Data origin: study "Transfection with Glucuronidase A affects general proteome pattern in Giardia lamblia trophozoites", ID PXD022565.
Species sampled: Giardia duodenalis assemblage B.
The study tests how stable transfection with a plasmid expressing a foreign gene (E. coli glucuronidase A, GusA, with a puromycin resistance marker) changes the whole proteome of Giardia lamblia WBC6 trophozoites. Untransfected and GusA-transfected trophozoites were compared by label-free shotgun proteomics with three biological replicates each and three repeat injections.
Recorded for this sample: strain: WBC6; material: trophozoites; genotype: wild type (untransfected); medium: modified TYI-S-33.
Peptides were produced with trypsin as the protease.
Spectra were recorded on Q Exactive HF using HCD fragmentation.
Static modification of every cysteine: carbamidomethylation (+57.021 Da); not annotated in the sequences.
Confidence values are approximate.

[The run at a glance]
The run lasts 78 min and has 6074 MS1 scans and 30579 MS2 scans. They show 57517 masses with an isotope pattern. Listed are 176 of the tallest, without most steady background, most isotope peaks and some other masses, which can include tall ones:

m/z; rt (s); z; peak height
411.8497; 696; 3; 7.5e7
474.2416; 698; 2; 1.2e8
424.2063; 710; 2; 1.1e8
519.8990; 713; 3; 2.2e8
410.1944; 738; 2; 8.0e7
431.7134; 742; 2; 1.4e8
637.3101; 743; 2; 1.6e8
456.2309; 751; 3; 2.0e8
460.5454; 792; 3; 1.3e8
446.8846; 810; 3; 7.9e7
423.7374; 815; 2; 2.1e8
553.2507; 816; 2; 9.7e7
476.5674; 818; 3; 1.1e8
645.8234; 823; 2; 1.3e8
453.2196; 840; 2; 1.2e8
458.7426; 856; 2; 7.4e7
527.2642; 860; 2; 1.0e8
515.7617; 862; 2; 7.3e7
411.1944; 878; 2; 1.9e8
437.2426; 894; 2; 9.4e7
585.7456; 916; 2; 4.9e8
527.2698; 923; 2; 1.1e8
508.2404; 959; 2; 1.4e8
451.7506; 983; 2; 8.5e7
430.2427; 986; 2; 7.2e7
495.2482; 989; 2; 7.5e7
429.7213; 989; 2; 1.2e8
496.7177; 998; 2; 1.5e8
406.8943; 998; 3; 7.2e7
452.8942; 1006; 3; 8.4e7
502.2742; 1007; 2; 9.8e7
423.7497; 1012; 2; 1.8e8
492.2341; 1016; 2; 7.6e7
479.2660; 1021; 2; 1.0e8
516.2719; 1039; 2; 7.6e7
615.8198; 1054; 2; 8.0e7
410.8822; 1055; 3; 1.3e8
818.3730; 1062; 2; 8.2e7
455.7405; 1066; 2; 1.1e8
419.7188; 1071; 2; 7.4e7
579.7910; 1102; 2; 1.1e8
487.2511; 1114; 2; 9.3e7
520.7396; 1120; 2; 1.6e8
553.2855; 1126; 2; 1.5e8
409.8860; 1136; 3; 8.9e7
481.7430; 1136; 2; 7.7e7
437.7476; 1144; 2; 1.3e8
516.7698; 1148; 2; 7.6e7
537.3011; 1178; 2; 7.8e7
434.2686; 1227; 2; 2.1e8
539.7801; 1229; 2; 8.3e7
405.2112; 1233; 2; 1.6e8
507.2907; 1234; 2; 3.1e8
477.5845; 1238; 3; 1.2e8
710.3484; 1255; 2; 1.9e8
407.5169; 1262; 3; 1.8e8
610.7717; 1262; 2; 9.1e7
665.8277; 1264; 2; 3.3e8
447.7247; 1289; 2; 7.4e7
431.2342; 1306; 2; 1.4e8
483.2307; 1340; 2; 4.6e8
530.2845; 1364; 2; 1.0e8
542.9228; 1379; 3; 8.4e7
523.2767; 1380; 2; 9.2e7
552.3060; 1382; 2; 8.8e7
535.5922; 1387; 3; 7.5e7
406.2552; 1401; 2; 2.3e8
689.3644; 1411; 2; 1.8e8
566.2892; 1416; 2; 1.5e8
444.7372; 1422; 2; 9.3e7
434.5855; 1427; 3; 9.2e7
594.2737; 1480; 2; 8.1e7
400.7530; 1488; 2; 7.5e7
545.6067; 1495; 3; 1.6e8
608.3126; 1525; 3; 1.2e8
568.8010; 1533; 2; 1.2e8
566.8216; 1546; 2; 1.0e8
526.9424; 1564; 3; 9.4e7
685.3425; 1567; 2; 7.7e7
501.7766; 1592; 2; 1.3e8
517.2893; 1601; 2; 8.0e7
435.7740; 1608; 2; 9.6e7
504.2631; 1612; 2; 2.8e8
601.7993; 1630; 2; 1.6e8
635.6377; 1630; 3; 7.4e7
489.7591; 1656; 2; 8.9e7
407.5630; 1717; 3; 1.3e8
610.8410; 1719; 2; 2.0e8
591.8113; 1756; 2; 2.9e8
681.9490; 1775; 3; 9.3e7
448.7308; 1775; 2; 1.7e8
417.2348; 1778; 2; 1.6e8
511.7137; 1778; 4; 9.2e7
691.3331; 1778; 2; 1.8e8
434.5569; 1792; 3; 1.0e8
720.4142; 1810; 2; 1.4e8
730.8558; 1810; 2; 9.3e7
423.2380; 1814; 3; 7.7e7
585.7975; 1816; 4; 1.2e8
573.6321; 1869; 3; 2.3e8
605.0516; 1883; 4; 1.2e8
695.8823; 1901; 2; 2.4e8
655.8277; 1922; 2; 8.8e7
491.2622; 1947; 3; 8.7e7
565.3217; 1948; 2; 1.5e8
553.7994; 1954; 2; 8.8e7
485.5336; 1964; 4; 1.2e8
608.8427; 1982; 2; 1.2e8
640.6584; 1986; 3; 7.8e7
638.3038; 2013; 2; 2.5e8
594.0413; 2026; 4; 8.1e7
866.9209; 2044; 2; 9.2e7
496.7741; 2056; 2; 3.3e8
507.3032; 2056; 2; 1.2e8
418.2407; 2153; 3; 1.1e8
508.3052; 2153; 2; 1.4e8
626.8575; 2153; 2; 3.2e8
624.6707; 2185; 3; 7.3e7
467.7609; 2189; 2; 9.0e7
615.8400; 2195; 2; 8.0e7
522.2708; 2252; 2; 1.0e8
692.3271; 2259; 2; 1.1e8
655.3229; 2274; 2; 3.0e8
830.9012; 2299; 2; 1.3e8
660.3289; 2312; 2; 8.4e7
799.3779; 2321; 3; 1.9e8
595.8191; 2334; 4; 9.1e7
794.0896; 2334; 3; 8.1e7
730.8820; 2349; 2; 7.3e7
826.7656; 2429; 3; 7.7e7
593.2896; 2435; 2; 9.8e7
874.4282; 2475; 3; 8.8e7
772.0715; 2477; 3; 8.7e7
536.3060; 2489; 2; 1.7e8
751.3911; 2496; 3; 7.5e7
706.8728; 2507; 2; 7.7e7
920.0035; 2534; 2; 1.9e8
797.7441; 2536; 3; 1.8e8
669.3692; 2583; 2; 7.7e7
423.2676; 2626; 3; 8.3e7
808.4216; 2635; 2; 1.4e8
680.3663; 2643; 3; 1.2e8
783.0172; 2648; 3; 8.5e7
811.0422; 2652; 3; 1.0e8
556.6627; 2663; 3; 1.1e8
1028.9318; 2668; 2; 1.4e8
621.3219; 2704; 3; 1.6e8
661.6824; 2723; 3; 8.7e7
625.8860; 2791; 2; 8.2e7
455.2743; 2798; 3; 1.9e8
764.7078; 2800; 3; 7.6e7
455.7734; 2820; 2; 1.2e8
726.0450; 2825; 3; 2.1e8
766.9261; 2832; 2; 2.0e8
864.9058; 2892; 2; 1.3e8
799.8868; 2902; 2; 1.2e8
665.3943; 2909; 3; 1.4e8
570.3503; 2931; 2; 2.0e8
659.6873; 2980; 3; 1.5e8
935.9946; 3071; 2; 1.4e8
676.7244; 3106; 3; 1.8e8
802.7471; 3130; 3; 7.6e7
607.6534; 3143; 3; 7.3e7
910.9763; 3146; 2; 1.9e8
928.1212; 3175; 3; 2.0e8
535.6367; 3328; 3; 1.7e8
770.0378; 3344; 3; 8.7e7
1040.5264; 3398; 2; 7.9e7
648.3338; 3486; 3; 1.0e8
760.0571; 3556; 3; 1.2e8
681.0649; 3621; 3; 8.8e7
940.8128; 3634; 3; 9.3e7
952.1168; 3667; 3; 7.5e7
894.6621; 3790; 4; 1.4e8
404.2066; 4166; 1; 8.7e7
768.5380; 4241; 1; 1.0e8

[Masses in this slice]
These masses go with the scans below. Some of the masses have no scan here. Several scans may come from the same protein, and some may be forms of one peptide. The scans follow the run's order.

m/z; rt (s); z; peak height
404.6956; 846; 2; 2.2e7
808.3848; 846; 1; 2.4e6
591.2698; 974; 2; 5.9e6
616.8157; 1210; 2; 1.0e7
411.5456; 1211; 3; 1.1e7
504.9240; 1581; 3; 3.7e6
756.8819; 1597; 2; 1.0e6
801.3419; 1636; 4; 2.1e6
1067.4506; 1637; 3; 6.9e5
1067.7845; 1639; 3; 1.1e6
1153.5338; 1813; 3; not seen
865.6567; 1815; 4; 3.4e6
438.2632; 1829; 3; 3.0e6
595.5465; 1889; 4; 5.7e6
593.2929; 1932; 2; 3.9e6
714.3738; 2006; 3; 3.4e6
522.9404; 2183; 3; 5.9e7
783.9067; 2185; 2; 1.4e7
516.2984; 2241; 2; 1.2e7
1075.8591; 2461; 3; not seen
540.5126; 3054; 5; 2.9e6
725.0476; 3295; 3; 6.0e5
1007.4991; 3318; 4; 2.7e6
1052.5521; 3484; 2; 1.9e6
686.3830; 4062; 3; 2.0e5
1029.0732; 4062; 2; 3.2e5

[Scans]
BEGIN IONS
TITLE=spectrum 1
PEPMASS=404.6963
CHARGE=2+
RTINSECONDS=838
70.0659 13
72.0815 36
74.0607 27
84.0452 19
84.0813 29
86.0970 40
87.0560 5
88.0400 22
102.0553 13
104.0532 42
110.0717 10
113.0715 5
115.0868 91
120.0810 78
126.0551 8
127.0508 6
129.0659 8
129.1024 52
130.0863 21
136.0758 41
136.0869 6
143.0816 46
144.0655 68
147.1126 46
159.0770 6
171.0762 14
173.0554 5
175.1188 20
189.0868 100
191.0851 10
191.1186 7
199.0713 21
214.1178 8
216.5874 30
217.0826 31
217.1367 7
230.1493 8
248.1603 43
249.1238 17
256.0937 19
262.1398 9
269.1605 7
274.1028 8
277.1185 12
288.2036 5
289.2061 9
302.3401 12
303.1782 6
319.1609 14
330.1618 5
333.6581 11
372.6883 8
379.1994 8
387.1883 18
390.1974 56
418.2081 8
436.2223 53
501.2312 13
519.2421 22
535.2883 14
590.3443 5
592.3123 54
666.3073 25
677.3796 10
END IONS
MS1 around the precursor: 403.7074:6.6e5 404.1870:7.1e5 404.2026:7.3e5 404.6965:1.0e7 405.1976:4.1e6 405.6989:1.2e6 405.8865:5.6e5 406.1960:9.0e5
Peak identities: 147.11 [y1] | 262.14 [y2] | 319.16 [y3] | 390.20 [y4] | 519.24 [y5] | 666.31 [y6] | 333.66 [y6^2] | 143.08 [b2] | 129.10 [y1-H2O] | 130.09 [y1-NH3] | 501.23 [y5-H2O] | 115.09 [a2] | 84.05 [imm E-H2O] | 84.08 [imm K-NH3] | 88.04 [imm D] | 102.06 [imm E] | 120.08 [imm F]
Leading candidate: AAFEAGDK
Assignment confidence: almost certain
Could also be: none
Another precursor seems to contribute: DTGVGMTK [z=2] - 217.08 [b2] | 248.16 [y2] | 274.10 [b3] | 379.20 [y3] | 436.22 [y4] | 535.29 [y5] | 592.31 [y6]

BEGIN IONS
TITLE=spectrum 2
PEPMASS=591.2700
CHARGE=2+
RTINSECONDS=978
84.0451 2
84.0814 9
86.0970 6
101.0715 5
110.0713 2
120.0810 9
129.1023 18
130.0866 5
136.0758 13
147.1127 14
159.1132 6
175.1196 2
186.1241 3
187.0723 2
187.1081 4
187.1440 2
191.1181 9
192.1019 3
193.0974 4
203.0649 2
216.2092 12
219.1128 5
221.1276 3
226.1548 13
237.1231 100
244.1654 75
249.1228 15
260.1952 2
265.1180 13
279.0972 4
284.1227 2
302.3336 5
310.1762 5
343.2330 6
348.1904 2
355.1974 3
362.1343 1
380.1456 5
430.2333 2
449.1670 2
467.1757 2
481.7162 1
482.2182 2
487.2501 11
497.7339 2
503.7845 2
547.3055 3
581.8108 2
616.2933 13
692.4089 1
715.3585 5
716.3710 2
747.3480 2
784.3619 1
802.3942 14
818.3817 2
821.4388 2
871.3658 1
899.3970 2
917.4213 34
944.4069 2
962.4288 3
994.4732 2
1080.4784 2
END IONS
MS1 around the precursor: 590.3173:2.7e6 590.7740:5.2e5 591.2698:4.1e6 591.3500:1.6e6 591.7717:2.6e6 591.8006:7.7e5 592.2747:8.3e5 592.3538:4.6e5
Peak identities: 147.11 [y1] | 244.17 [y2] | 430.23 [y4] | 487.25 [y5] | 616.29 [y6] | 715.36 [y7] | 802.39 [y8] | 917.42 [y9] | 1080.48 [y10] | 265.12 [b2] | 380.15 [b3] | 467.18 [b4] | 129.10 [y1-H2O] | 130.09 [y1-NH3] | 226.15 [y2-H2O] | 355.20 [y3-H2O] | 362.13 [b3-H2O] | 449.17 [b4-H2O] | 237.12 [a2] | 159.11 [internal-SV-CO] | 187.07 [internal-EG] | 187.11 [internal-SV] | 203.06 [internal-DS] | 279.10 [internal-YD] | 284.12 [internal-GEP] | 84.05 [imm E-H2O] | 84.08 [imm K-NH3] | 136.08 [imm Y]
Leading candidate: TYDSVEGGEPK
Assignment confidence: almost certain
Could also be: none

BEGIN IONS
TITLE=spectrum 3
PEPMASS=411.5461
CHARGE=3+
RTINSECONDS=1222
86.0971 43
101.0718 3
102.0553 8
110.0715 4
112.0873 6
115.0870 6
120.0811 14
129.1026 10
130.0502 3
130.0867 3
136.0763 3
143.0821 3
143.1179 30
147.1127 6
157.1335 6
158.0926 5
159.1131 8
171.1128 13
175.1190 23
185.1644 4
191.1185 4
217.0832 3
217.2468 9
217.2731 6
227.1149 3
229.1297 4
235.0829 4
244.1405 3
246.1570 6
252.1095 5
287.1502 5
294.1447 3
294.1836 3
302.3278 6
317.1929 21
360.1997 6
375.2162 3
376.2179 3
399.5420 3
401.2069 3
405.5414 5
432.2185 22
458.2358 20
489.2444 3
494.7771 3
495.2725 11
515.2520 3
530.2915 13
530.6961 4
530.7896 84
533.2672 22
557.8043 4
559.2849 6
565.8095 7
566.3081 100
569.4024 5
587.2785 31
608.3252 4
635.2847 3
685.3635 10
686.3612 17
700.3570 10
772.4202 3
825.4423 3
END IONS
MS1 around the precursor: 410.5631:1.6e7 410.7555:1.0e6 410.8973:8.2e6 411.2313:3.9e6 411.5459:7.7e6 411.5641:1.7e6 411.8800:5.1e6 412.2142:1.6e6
Peak identities: 175.12 [y1] | 246.16 [y2] | 317.19 [y3] | 432.22 [y4] | 533.27 [y5] | 244.14 [b2] | 458.24 [b4] | 587.28 [b5] | 294.14 [b5^2] | 700.36 [b6] | 401.21 [b7^2] | 158.09 [y1-NH3] | 229.13 [y2-NH3] | 515.25 [y5-H2O] | 227.11 [b2-NH3] | 559.28 [a5] | 405.54 [prec-H2O^3] | 86.10 [imm L/I] | 102.06 [imm E] | 112.09 [imm R-NH3]
Leading candidate: SRVDELTDAAR
Assignment confidence: almost certain
Could also be: none

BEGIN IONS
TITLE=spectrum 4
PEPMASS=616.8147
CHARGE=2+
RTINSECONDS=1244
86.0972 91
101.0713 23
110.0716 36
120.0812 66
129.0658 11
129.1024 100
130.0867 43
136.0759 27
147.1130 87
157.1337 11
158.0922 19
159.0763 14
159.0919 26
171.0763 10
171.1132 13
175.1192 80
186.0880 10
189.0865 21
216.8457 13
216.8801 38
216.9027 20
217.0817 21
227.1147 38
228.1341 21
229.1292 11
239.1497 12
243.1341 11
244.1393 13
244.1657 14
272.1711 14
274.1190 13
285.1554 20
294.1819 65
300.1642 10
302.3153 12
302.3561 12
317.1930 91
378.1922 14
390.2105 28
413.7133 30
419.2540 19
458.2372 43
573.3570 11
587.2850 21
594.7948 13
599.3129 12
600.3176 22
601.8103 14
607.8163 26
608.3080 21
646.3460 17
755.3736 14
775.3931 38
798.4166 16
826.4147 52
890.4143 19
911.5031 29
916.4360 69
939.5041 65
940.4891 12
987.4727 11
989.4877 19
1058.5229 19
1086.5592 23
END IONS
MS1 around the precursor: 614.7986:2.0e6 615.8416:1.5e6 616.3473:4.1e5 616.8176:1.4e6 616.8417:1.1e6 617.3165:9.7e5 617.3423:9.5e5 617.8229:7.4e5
Same neutral mass as scan 3, at another charge and at about the same time. The peaks in common include that scan's b2, b4, b5, y1 and y3.
Peak identities: 175.12 [y1] | 317.19 [y3] | 646.35 [y6] | 775.39 [y7] | 890.41 [y8] | 989.49 [y9] | 244.14 [b2] | 458.24 [b4] | 587.29 [b5] | 916.44 [b8] | 987.47 [b9] | 1058.52 [b10] | 158.09 [y1-NH3] | 229.13 [y2-NH3] | 300.16 [y3-NH3] | 227.11 [b2-NH3] | 607.82 [prec-H2O^2] | 608.31 [prec-NH3^2] | 86.10 [imm L/I]
Leading candidate: SRVDELTDAAR
Assignment confidence: almost certain
Could also be: none

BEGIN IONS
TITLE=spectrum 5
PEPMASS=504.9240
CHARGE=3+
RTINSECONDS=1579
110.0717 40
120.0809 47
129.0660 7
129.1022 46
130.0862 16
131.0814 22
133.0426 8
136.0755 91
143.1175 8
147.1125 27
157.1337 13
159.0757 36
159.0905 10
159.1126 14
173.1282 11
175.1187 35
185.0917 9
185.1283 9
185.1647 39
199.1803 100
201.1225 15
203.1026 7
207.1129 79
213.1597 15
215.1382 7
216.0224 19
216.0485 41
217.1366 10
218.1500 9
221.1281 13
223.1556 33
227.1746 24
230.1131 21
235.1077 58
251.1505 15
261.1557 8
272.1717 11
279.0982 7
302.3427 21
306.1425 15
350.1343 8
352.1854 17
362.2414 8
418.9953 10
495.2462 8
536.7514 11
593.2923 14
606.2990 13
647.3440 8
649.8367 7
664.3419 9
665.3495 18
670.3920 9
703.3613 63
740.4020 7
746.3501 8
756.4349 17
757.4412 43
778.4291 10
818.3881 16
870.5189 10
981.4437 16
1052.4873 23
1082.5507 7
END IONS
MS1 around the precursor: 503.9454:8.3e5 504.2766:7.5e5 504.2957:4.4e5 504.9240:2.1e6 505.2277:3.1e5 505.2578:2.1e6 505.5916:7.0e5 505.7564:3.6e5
Peak identities: 147.11 [y1] | 362.24 [y3] | 703.36 [y6] | 352.19 [y6^2] | 818.39 [y7] | 981.44 [y8] | 1052.49 [y9] | 227.17 [b2] | 129.10 [y1-H2O] | 130.09 [y1-NH3] | 199.18 [a2] | 306.14 [internal-AYA] | 350.13 [internal-AYD] | 136.08 [imm Y]
Leading candidate: LIAYAYDPDESKK
Assignment confidence: almost certain
Could also be: none

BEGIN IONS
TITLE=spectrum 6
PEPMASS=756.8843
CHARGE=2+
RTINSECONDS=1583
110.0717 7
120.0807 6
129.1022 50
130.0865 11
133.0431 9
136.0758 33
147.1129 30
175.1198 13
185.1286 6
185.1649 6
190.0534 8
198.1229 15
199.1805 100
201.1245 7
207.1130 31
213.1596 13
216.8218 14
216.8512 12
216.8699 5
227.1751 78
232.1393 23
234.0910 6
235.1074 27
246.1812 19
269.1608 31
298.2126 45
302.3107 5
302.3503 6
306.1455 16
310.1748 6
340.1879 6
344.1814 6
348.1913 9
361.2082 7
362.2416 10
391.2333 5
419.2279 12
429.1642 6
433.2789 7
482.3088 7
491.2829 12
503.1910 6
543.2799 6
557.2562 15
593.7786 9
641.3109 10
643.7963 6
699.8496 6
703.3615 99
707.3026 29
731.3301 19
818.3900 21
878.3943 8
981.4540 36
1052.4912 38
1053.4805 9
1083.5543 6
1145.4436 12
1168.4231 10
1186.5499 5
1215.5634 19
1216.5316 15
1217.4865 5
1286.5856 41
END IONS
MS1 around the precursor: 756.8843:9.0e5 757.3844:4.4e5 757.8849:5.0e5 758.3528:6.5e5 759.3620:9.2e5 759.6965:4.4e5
The same neutral mass as scan 5, at another charge and at about the same time. The peaks in common include that scan's b2, y1, y3, y6, y7, y8 and y9.
Peak identities: 147.11 [y1] | 362.24 [y3] | 491.28 [y4] | 703.36 [y6] | 818.39 [y7] | 981.45 [y8] | 1052.49 [y9] | 1215.56 [y10] | 1286.59 [y11] | 643.80 [y11^2] | 227.18 [b2] | 298.21 [b3] | 129.10 [y1-H2O] | 130.09 [y1-NH3] | 199.18 [a2] | 185.13 [internal-IA] | 207.11 [internal-AY-CO] | 235.11 [internal-AY] | 306.15 [internal-AYA] | 348.19 [internal-IAY] | 419.23 [internal-IAYA] | 429.16 [internal-PDES] | 557.26 [internal-PDESK] | 136.08 [imm Y]
Leading candidate: LIAYAYDPDESKK
Assignment confidence: almost certain
Could also be: none

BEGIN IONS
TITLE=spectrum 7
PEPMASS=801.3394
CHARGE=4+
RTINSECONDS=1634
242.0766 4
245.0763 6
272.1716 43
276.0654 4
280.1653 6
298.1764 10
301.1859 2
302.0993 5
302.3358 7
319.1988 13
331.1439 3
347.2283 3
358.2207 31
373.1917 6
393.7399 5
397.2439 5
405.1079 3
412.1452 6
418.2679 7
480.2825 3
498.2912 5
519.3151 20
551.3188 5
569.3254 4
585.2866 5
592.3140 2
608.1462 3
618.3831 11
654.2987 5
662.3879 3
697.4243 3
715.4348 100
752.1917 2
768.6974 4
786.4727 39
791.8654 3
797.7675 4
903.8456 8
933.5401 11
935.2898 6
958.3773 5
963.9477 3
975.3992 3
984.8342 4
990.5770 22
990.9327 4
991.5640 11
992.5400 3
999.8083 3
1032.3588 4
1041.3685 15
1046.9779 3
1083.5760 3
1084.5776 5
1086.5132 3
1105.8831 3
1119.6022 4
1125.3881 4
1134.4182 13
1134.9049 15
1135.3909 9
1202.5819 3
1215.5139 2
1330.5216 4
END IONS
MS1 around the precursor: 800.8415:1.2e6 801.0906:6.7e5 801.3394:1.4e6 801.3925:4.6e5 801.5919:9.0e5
Peak identities: 319.20 [y3] | 418.27 [y4] | 519.32 [y5] | 618.38 [y6] | 715.43 [y7] | 358.22 [y7^2] | 786.47 [y8] | 393.74 [y8^2] | 933.54 [y9] | 990.58 [y10] | 1119.60 [y11] | 373.19 [b3] | 654.30 [b6] | 958.38 [b9] | 1215.51 [b11] | 903.85 [b17^2] | 1041.37 [b19^2] | 1105.88 [b20^2] | 1134.42 [b21^2] | 301.19 [y3-H2O] | 697.42 [y7-H2O] | 1032.36 [b19-H2O^2] | 1125.39 [b21-H2O^2] | 245.08 [internal-ED] | 276.07 [internal-CD] | 280.17 [internal-PVT-H2O] | 298.18 [internal-PVT] | 302.10 [internal-EDG] | 397.24 [internal-PVTV] | 405.11 [internal-CDE] | 498.29 [internal-PVTVT] | 569.33 [internal-PVTVTA]
Leading candidate: IVCSGHGSCKEDGSGCDCDEGFAPVTVTAK isolated at M+2
Assignment confidence: highly likely
Could also be: none

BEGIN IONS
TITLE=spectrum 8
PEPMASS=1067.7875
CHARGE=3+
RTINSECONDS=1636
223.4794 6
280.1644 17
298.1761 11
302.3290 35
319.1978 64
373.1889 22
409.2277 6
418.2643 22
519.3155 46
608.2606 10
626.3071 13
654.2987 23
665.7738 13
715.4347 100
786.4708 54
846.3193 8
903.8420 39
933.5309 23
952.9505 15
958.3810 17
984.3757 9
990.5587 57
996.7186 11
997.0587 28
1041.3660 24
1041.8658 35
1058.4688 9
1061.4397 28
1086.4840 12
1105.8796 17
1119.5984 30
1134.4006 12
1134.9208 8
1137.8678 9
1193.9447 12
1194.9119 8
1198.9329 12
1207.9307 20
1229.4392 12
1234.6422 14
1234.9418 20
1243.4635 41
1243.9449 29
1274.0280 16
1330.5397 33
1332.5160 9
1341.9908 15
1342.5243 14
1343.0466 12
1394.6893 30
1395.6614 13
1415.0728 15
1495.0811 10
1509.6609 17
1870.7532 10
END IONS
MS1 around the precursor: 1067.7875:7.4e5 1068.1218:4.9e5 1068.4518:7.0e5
Peak identities: 319.20 [y3] | 418.26 [y4] | 519.32 [y5] | 715.43 [y7] | 786.47 [y8] | 933.53 [y9] | 990.56 [y10] | 1119.60 [y11] | 1234.64 [y12] | 1394.69 [y13] | 1509.66 [y14] | 1274.03 [y24^2] | 373.19 [b3] | 654.30 [b6] | 958.38 [b9] | 1086.48 [b10] | 608.26 [b11^2] | 1330.54 [b12] | 665.77 [b12^2] | 846.32 [b16^2] | 903.84 [b17^2] | 1041.37 [b19^2] | 1105.88 [b20^2] | 1134.40 [b21^2] | 1207.93 [b22^2] | 1243.46 [b23^2] | 1198.93 [b22-H2O^2] | 1234.94 [b23-NH3^2] | 1332.52 [b25-H2O^2] | 626.31 [a6] | 1061.44 [prec-H2O^3] | 280.16 [internal-PVT-H2O] | 298.18 [internal-PVT] | 1041.87 [b19^2 isotope]
Leading candidate: IVCSGHGSCKEDGSGCDCDEGFAPVTVTAK isolated at M+1
Assignment confidence: almost certain
Could also be: none

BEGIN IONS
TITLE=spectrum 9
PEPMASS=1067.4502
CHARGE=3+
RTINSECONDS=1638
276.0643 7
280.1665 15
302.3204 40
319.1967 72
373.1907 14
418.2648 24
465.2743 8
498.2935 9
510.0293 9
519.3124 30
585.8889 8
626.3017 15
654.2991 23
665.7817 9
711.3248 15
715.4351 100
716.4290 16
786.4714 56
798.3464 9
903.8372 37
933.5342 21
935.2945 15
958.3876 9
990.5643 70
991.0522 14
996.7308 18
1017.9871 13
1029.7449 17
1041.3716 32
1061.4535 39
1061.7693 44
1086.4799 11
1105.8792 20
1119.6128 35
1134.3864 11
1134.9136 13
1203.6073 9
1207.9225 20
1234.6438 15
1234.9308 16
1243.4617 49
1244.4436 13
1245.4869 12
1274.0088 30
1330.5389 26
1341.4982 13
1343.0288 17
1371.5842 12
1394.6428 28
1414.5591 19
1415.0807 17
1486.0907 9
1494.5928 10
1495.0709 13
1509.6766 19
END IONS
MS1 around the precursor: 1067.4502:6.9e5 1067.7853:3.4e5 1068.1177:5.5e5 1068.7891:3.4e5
Peak identities: 319.20 [y3] | 418.26 [y4] | 519.31 [y5] | 715.44 [y7] | 786.47 [y8] | 933.53 [y9] | 990.56 [y10] | 1119.61 [y11] | 1234.64 [y12] | 1394.64 [y13] | 1509.68 [y14] | 1274.01 [y24^2] | 1414.56 [y27^2] | 1494.59 [y28^2] | 996.73 [y28^3] | 373.19 [b3] | 654.30 [b6] | 711.32 [b7] | 798.35 [b8] | 958.39 [b9] | 1086.48 [b10] | 1330.54 [b12] | 665.78 [b12^2] | 903.84 [b17^2] | 1041.37 [b19^2] | 1105.88 [b20^2] | 1134.39 [b21^2] | 1207.92 [b22^2] | 1243.46 [b23^2] | 1341.50 [b25^2] | 1486.09 [y28-NH3^2] | 1234.93 [b23-NH3^2] | 626.30 [a6] | 1061.45 [prec-H2O^3] | 1061.77 [prec-NH3^3] | 276.06 [internal-CD] | 498.29 [internal-PVTVT]
Leading candidate: IVCSGHGSCKEDGSGCDCDEGFAPVTVTAK
Assignment confidence: almost certain
Could also be: none

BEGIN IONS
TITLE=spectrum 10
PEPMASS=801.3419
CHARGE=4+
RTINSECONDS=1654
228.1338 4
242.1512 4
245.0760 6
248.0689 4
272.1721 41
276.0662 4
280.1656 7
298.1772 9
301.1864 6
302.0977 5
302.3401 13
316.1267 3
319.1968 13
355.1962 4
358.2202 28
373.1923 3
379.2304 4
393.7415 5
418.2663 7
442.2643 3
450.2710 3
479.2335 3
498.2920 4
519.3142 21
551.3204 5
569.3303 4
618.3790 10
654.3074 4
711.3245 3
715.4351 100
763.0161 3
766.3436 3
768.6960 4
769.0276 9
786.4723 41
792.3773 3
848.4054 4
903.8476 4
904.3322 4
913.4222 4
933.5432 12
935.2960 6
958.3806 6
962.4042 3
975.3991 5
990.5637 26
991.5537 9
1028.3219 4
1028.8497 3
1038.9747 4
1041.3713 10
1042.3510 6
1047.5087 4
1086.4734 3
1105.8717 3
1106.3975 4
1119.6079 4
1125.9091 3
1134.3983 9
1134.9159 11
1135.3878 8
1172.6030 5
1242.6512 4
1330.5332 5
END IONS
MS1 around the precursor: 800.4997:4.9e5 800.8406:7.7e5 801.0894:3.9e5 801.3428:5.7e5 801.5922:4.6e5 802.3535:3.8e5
Peak identities: 319.20 [y3] | 418.27 [y4] | 519.31 [y5] | 618.38 [y6] | 715.44 [y7] | 358.22 [y7^2] | 786.47 [y8] | 393.74 [y8^2] | 933.54 [y9] | 990.56 [y10] | 1119.61 [y11] | 373.19 [b3] | 654.31 [b6] | 711.32 [b7] | 958.38 [b9] | 1086.47 [b10] | 1330.53 [b12] | 903.85 [b17^2] | 1041.37 [b19^2] | 1134.40 [b21^2] | 301.19 [y3-H2O] | 1125.91 [b21-NH3^2] | 245.08 [internal-ED] | 248.07 [internal-CS] | 276.07 [internal-CD] | 280.17 [internal-PVT-H2O] | 298.18 [internal-PVT] | 302.10 [internal-EDG] | 498.29 [internal-PVTVT] | 569.33 [internal-PVTVTA]
Leading candidate: IVCSGHGSCKEDGSGCDCDEGFAPVTVTAK isolated at M+2
Assignment confidence: almost certain
Could also be: none

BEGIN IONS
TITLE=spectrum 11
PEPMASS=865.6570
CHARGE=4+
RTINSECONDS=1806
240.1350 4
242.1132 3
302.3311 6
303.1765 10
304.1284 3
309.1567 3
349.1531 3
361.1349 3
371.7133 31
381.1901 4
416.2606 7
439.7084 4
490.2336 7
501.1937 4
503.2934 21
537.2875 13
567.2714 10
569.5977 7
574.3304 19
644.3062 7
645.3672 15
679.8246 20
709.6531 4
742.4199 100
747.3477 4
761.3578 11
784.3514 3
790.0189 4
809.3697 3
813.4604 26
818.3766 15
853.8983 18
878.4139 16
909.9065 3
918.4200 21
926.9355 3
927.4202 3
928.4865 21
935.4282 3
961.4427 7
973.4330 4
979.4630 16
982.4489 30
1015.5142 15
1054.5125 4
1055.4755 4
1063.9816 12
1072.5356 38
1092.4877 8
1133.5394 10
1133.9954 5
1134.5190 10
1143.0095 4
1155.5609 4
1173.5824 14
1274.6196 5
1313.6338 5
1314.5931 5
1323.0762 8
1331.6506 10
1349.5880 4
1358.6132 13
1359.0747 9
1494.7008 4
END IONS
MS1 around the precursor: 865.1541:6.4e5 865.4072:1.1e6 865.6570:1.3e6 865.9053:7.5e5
Peak identities: 303.18 [y3] | 416.26 [y4] | 503.29 [y5] | 574.33 [y6] | 645.37 [y7] | 742.42 [y8] | 371.71 [y8^2] | 813.46 [y9] | 928.49 [y10] | 1015.51 [y11] | 1072.54 [y12] | 1173.58 [y13] | 1274.62 [y14] | 1331.65 [y15] | 1494.70 [y16] | 381.19 [b4] | 537.29 [b5] | 878.41 [b8] | 439.71 [b8^2] | 979.46 [b9] | 490.23 [b9^2] | 1133.54 [b11] | 567.27 [b11^2] | 644.31 [b13^2] | 679.82 [b14^2] | 761.36 [b15^2] | 818.38 [b16^2] | 853.90 [b17^2] | 569.60 [b17^3] | 918.42 [b18^2] | 982.45 [b19^2] | 1063.98 [b20^2] | 709.65 [b20^3] | 1092.49 [b21^2] | 1143.01 [b22^2] | 1323.08 [b26^2] | 1155.56 [y13-H2O] | 1313.63 [y15-H2O] | 309.16 [b6-NH3^2] | 961.44 [b9-H2O] | 809.37 [b16-H2O^2] | 909.91 [b18-NH3^2] | 973.43 [b19-H2O^2] | 1055.48 [b20-NH3^2] | 1134.00 [b22-H2O^2] | 1349.59 [b27-H2O^2] | 240.14 [internal-APA] | 349.15 [internal-AYN] | 361.13 [internal-TGSD]
Leading candidate: TAAHRPEDTPGPGAYNAEQYGTTGSDAPAASLAGR isolated at M+2
Assignment confidence: almost certain
Could also be: none

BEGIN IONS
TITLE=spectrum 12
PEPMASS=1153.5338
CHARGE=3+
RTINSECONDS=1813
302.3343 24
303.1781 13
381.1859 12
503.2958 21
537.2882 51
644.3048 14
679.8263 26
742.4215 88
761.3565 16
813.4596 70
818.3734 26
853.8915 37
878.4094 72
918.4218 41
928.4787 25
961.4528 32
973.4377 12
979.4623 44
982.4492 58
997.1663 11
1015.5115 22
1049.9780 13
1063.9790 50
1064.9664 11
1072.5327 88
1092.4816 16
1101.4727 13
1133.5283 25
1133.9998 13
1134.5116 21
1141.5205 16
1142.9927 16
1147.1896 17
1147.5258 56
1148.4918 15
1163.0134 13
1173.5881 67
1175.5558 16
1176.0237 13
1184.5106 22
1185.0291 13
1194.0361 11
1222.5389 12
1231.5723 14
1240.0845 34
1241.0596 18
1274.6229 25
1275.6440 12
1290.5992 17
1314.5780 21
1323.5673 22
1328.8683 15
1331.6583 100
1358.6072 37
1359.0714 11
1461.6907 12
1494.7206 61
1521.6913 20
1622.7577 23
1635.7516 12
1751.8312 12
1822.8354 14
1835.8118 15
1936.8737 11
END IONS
Peak identities: 303.18 [y3] | 503.30 [y5] | 742.42 [y8] | 813.46 [y9] | 928.48 [y10] | 1015.51 [y11] | 1072.53 [y12] | 1173.59 [y13] | 1274.62 [y14] | 1331.66 [y15] | 1494.72 [y16] | 1622.76 [y17] | 1751.83 [y18] | 1822.84 [y19] | 1936.87 [y20] | 1240.08 [y26^2] | 1290.60 [y27^2] | 381.19 [b4] | 537.29 [b5] | 878.41 [b8] | 979.46 [b9] | 1133.53 [b11] | 644.30 [b13^2] | 679.83 [b14^2] | 1521.69 [b15] | 761.36 [b15^2] | 1635.75 [b16] | 818.37 [b16^2] | 853.89 [b17^2] | 1835.81 [b18] | 918.42 [b18^2] | 982.45 [b19^2] | 1063.98 [b20^2] | 1092.48 [b21^2] | 1142.99 [b22^2] | 1358.61 [b27^2] | 1231.57 [y26-NH3^2] | 961.45 [b9-H2O] | 973.44 [b19-H2O^2] | 1134.00 [b22-H2O^2] | 1134.51 [b22-NH3^2] | 1184.51 [b23-H2O^2] | 1185.03 [b23-NH3^2] | 1314.58 [b26-NH3^2] | 1147.19 [prec-H2O^3] | 1147.53 [prec-NH3^3]
Leading candidate: TAAHRPEDTPGPGAYNAEQYGTTGSDAPAASLAGR isolated at M+1
Assignment confidence: almost certain
Could also be: none

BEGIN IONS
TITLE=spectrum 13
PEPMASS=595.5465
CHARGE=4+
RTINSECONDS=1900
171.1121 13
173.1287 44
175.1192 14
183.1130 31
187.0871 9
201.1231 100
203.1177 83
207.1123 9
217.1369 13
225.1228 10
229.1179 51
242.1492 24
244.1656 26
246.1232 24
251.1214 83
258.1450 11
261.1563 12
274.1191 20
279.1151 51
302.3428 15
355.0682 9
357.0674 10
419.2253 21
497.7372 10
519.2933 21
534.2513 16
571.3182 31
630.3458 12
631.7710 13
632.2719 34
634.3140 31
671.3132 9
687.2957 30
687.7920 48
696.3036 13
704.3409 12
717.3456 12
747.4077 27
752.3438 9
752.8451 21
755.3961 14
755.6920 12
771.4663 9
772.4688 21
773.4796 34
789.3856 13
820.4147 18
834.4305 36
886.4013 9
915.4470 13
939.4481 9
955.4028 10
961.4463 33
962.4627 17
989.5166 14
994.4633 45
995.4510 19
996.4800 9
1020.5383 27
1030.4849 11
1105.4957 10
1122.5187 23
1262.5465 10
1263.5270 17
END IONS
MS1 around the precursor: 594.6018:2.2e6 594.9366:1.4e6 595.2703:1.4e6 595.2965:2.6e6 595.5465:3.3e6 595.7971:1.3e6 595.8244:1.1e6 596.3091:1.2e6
Peak identities: -
Leading candidate: no reliable match

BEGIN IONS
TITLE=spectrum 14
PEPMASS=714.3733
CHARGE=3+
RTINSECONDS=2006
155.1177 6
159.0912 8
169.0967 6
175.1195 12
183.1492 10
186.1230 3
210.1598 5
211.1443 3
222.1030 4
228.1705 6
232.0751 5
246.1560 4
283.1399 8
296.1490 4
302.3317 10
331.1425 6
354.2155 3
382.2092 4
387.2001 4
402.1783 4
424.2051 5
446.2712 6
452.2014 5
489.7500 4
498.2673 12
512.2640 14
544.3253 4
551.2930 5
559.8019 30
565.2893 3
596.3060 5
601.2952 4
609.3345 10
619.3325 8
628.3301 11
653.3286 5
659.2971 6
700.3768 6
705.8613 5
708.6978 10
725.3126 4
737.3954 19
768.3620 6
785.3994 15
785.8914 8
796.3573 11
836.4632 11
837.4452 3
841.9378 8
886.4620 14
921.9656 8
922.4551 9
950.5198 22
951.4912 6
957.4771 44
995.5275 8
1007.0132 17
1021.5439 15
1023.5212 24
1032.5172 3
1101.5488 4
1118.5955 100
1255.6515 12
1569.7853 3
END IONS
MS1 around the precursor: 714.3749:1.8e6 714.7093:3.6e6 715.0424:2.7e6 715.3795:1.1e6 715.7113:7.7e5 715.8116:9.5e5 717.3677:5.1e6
Peak identities: 175.12 [y1] | 246.16 [y2] | 446.27 [y4] | 609.33 [y5] | 737.40 [y6] | 836.46 [y7] | 1021.54 [y9] | 1118.60 [y10] | 559.80 [y10^2] | 1255.65 [y11] | 628.33 [y11^2] | 1569.79 [y14] | 785.40 [y14^2] | 841.94 [y15^2] | 921.97 [y16^2] | 957.48 [y17^2] | 1007.01 [y18^2] | 228.17 [b2] | 700.38 [b7] | 886.46 [b8] | 1023.52 [b9] | 512.26 [b9^2] | 596.31 [b11^2] | 653.33 [b12^2] | 551.29 [y10-NH3^2] | 619.33 [y11-H2O^2] | 210.16 [b2-H2O] | 211.14 [b2-NH3] | 995.53 [a9] | 708.70 [prec-NH3^3] | 169.10 [internal-PA] | 232.08 [internal-AC] | 283.14 [internal-PAN] | 331.14 [internal-VAC] | 382.21 [internal-PANV] | 402.18 [internal-ACIG] | 452.20 [internal-GAWH] | 159.09 [imm W]
Leading candidate: KVACIGAWHPANVQYTVAR
Assignment confidence: almost certain
Could also be: none

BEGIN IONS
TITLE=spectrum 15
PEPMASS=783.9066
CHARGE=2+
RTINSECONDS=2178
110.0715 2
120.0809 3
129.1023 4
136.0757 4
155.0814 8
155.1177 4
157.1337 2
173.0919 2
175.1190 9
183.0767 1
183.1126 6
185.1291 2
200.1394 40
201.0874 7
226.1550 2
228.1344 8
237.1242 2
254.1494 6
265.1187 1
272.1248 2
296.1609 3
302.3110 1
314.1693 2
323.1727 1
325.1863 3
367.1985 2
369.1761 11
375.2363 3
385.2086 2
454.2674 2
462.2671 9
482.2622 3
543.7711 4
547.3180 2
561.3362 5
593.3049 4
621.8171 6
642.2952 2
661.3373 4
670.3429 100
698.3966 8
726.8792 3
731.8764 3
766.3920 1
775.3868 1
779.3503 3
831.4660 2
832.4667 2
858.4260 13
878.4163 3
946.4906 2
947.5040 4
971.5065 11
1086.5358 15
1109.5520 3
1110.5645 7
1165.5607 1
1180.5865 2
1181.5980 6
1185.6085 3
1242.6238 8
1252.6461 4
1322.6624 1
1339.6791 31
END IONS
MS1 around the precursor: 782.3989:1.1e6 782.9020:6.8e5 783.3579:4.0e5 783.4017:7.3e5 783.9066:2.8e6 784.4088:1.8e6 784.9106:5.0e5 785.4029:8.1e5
Peak identities: 175.12 [y1] | 375.24 [y3] | 462.27 [y4] | 561.34 [y5] | 698.40 [y6] | 858.43 [y7] | 971.51 [y8] | 1086.54 [y9] | 543.77 [y9^2] | 1185.61 [y10] | 593.30 [y10^2] | 1242.62 [y11] | 621.82 [y11^2] | 1339.68 [y12] | 670.34 [y12^2] | 726.88 [y13^2] | 228.13 [b2] | 325.19 [b3] | 1322.66 [y12-NH3] | 661.34 [y12-H2O^2] | 200.14 [a2] | 775.39 [prec-NH3^2] | 155.08 [internal-PG] | 254.15 [internal-PGV] | 272.12 [internal-GVD] | 369.18 [internal-PGVD] | 385.21 [internal-GVDL] | 482.26 [internal-PGVDL] | 642.30 [internal-PGVDLC] | 110.07 [imm H]
Leading candidate: NLPGVDLCHVSSIR
Assignment confidence: about even
Could also be: NIPGVDLCHVSSIR [about even]

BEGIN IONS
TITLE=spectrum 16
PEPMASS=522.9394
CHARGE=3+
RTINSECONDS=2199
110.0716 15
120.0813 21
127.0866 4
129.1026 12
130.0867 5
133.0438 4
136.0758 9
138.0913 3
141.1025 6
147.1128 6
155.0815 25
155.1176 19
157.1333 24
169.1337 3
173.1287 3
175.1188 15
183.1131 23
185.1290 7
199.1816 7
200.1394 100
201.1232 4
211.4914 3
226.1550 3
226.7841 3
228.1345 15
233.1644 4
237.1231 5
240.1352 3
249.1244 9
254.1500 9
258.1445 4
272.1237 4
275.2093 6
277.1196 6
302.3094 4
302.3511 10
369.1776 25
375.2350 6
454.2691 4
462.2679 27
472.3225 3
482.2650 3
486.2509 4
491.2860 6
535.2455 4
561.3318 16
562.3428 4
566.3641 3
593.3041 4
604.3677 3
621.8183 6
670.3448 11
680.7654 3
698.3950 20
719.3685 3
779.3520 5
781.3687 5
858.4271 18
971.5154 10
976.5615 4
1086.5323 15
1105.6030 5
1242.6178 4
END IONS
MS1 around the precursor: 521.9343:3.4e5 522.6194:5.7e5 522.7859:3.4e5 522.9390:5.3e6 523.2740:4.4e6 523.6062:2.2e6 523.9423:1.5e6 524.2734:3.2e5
Peak identities: 175.12 [y1] | 375.24 [y3] | 462.27 [y4] | 561.33 [y5] | 698.40 [y6] | 858.43 [y7] | 971.52 [y8] | 486.25 [y8^2] | 1086.53 [y9] | 593.30 [y10^2] | 1242.62 [y11] | 621.82 [y11^2] | 670.34 [y12^2] | 228.13 [b2] | 200.14 [a2] | 127.09 [internal-PG-CO] | 155.08 [internal-PG] | 173.13 [internal-SI-CO] | 183.11 [internal-SI-H2O] | 201.12 [internal-SI] | 254.15 [internal-PGV] | 272.12 [internal-GVD] | 369.18 [internal-PGVD] | 482.27 [internal-PGVDL] | 110.07 [imm H] | 133.04 [imm C(cam)]
Leading candidate: NLPGVDLCHVSSIR
Assignment confidence: about even
Could also be: NIPGVDLCHVSSIR [about even]

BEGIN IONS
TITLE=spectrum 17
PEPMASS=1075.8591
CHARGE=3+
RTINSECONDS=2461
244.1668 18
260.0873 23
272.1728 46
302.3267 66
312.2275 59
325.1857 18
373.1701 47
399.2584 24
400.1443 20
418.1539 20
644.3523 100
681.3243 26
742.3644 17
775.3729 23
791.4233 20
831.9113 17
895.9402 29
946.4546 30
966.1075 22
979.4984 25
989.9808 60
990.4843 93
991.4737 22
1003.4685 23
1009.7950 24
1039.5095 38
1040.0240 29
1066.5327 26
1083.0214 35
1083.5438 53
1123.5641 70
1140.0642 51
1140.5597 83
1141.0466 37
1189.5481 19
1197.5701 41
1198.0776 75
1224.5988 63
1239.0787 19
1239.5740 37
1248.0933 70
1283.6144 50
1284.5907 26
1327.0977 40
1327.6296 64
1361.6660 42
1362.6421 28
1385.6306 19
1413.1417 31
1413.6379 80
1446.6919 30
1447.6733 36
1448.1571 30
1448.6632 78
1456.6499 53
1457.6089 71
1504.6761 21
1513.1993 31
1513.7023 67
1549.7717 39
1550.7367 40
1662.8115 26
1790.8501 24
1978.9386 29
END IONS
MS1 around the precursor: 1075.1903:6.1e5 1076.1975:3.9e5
Peak identities: -
Leading candidate: no reliable match

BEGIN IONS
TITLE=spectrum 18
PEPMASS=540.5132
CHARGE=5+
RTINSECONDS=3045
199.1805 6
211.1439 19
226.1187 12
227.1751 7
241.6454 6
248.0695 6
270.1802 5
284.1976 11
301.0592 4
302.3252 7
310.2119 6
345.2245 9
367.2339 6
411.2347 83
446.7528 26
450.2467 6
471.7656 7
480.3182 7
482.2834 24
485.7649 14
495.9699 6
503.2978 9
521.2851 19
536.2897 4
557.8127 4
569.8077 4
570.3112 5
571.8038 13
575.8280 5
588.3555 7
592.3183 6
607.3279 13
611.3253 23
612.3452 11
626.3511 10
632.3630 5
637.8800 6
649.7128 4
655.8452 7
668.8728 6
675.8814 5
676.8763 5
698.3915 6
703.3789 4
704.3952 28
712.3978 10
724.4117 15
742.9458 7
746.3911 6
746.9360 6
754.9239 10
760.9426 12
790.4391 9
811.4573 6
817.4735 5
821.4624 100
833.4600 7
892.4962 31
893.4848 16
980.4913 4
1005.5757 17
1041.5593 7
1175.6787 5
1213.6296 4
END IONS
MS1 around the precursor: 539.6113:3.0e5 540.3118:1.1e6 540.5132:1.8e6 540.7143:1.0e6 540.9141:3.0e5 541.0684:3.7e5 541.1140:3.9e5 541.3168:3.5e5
Peak identities: 345.22 [y3] | 482.28 [y4] | 241.65 [y4^2] | 611.33 [y5] | 724.41 [y6] | 821.46 [y7] | 411.23 [y7^2] | 892.50 [y8] | 446.75 [y8^2] | 1005.58 [y9] | 503.30 [y9^2] | 1175.68 [y11] | 588.36 [y11^2] | 637.88 [y12^2] | 742.95 [y14^2] | 571.80 [b12^2] | 1213.63 [b13] | 607.33 [b13^2] | 655.85 [b14^2] | 712.40 [b15^2] | 790.44 [b17^2] | 626.35 [b20^3] | 226.12 [b3-H2O] | 746.39 [b8-H2O] | 703.38 [b15-H2O^2] | 199.18 [internal-LL-CO] | 211.14 [internal-PI] | 227.18 [internal-LL] | 270.18 [internal-IVG] | 284.20 [internal-GLL] | 310.21 [internal-PIV] | 367.23 [internal-PIVG] | 450.25 [internal-ALQH] | 480.32 [internal-PIVGL]
Leading candidate: ATALQHAALAGHAPIVGLLAPLEHGLR isolated at M+1
Assignment confidence: almost certain
Could also be: none

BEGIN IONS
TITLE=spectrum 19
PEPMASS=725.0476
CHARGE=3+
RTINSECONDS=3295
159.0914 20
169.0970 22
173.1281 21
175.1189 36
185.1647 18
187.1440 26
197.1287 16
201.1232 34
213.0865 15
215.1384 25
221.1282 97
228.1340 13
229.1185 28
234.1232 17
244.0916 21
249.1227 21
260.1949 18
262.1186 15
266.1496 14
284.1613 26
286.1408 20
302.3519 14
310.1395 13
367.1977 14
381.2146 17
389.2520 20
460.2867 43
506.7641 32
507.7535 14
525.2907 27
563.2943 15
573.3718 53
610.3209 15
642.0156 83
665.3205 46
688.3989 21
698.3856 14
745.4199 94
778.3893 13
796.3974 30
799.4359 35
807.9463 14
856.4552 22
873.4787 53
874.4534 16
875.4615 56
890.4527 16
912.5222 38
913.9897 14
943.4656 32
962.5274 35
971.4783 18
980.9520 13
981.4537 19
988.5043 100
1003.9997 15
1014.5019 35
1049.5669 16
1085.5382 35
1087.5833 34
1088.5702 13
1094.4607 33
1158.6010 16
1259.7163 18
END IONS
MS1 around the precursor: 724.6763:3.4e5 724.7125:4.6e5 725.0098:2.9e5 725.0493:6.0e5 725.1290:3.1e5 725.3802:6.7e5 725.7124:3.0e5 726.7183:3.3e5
Peak identities: 175.12 [y1] | 389.25 [y3] | 460.29 [y4] | 573.37 [y5] | 688.40 [y6] | 745.42 [y7] | 873.48 [y8] | 988.50 [y9] | 1158.60 [y11] | 169.10 [b2] | 266.15 [b3] | 610.32 [b7] | 796.40 [b8] | 943.47 [b9] | 1014.50 [b10] | 1085.54 [b11] | 856.46 [y8-NH3] | 971.48 [y9-NH3] | 778.39 [b8-H2O] | 187.14 [internal-TI-CO] | 197.13 [internal-TI-H2O] | 201.12 [internal-DI-CO] | 215.14 [internal-TI] | 229.12 [internal-DI] | 244.09 [internal-DQ] | 284.16 [internal-PSV] | 286.14 [internal-AVD] | 381.21 [internal-PPSV] | 159.09 [imm W]
Leading candidate: APPSVGTWFAAVDQGDIATIR isolated at M+1
Assignment confidence: highly likely
Could also be: none

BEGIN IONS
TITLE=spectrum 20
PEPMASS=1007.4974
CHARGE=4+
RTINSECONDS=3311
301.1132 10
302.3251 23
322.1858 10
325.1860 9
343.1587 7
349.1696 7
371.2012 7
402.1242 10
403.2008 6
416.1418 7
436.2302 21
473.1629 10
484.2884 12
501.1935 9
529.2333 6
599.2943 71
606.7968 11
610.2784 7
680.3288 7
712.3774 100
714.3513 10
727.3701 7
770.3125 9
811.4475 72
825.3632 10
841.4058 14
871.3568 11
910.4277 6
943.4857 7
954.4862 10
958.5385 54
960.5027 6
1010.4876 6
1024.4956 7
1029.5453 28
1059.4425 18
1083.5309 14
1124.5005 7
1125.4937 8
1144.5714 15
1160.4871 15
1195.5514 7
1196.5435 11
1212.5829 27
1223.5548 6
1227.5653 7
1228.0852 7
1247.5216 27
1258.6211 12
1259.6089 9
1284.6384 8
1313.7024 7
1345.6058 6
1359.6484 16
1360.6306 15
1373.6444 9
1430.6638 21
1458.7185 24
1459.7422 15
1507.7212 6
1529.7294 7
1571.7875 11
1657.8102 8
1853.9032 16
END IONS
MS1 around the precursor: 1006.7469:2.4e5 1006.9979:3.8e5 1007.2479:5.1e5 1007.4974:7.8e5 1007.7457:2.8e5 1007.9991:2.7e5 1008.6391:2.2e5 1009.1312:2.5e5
Peak identities: -
Leading candidate: none found

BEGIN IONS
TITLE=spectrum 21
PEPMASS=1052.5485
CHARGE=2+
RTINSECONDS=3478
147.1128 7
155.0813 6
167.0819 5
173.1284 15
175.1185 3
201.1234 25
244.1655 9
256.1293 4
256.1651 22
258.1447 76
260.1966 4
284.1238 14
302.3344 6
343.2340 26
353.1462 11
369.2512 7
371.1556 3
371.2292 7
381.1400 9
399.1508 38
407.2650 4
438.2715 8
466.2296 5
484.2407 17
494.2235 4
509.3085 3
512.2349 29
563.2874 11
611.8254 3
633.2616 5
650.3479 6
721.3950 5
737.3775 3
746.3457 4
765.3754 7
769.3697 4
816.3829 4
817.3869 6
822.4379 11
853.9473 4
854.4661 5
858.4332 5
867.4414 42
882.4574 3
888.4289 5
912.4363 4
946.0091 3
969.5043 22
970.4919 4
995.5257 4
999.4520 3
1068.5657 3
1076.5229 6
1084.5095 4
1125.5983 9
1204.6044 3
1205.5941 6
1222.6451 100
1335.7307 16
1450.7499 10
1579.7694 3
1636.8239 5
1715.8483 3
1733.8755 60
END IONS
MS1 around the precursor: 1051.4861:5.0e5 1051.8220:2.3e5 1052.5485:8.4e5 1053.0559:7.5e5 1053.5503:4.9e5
Peak identities: 147.11 [y1] | 260.20 [y2] | 407.27 [y3] | 650.35 [y5] | 721.40 [y6] | 822.44 [y7] | 969.50 [y8] | 1068.57 [y9] | 1125.60 [y10] | 1222.65 [y11] | 611.83 [y11^2] | 1335.73 [y12] | 1450.75 [y13] | 1636.82 [y15] | 1733.88 [y16] | 867.44 [y16^2] | 201.12 [b2] | 258.14 [b3] | 371.23 [b4] | 769.37 [b8] | 882.46 [b9] | 858.43 [y16-H2O^2] | 173.13 [a2] | 343.23 [a4] | 854.47 [a9] | 155.08 [internal-PG] | 284.12 [internal-PGE] | 399.15 [internal-PGED] | 512.23 [internal-PGEDL]
Leading candidate: SLGIPGEDLPGVFTANEFLK
Assignment confidence: almost certain
Could also be: none

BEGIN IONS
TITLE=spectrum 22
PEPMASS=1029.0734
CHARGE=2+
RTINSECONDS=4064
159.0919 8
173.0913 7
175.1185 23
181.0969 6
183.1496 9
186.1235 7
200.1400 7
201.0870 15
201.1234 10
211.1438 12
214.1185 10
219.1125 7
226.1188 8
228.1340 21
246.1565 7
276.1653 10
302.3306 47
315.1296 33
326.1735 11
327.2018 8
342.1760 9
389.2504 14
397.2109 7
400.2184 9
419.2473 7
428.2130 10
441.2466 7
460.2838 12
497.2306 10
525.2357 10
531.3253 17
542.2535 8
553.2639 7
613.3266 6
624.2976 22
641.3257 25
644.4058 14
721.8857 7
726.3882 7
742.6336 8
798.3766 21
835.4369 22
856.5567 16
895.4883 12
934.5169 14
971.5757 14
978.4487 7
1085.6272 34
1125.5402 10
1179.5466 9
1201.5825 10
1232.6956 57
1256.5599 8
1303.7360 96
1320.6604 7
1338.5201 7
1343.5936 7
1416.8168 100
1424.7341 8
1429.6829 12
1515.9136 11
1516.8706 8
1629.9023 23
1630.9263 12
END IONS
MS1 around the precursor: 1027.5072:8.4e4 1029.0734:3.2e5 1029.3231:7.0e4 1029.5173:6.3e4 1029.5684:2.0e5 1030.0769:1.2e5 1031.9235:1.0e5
Peak identities: 175.12 [y1] | 276.17 [y2] | 389.25 [y3] | 460.28 [y4] | 531.33 [y5] | 644.41 [y6] | 856.56 [y8] | 971.58 [y9] | 1085.63 [y10] | 1232.70 [y11] | 1303.74 [y12] | 1416.82 [y13] | 201.09 [b2] | 315.13 [b3] | 428.21 [b4] | 542.25 [b5] | 641.33 [b6] | 1201.58 [b11] | 525.24 [b5-NH3] | 624.30 [b6-NH3] | 173.09 [a2] | 400.22 [a4] | 613.33 [a6] | 186.12 [internal-NV-CO] | 200.14 [internal-NL-CO] | 214.12 [internal-NV] | 219.11 [internal-AF] | 228.13 [internal-NL] | 327.20 [internal-LNV] | 342.18 [internal-NLN] | 441.25 [internal-NLNV]
Leading candidate: AENLNVLAFNDVLLAALTR
Assignment confidence: almost certain
Could also be: none

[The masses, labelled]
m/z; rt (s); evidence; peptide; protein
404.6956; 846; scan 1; AAFEAGDK; -
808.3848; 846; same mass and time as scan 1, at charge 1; AAFEAGDK; -
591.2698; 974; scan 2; TYDSVEGGEPK; -
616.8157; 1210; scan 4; SRVDELTDAAR; -
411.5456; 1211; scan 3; SRVDELTDAAR; -
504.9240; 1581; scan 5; LIAYAYDPDESKK; -
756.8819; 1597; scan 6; LIAYAYDPDESKK; -
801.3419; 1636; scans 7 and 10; IVCSGHGSCKEDGSGCDCDEGFAPVTVTAK isolated at M+2; -
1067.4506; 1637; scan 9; IVCSGHGSCKEDGSGCDCDEGFAPVTVTAK; -
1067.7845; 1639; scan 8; IVCSGHGSCKEDGSGCDCDEGFAPVTVTAK isolated at M+1; -
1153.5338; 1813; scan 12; TAAHRPEDTPGPGAYNAEQYGTTGSDAPAASLAGR isolated at M+1; -
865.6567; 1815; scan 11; TAAHRPEDTPGPGAYNAEQYGTTGSDAPAASLAGR isolated at M+2; -
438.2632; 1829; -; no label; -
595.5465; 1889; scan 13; no label; -
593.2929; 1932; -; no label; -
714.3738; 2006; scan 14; KVACIGAWHPANVQYTVAR; -
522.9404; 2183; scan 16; NLPGVDLCHVSSIR (I or L uncertain); -
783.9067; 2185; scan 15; NLPGVDLCHVSSIR (I or L uncertain); -
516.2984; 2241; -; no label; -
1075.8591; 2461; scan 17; no label; -
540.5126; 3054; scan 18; ATALQHAALAGHAPIVGLLAPLEHGLR isolated at M+1; -
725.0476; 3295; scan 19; APPSVGTWFAAVDQGDIATIR isolated at M+1; -
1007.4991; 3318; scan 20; no label; -
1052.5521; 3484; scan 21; SLGIPGEDLPGVFTANEFLK; -
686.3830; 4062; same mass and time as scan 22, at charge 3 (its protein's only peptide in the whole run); AENLNVLAFNDVLLAALTR; Kinesin-associated protein (A0A132NW96) (rests on one peptide)
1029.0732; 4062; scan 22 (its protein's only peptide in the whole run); AENLNVLAFNDVLLAALTR; Kinesin-associated protein (A0A132NW96) (rests on one peptide)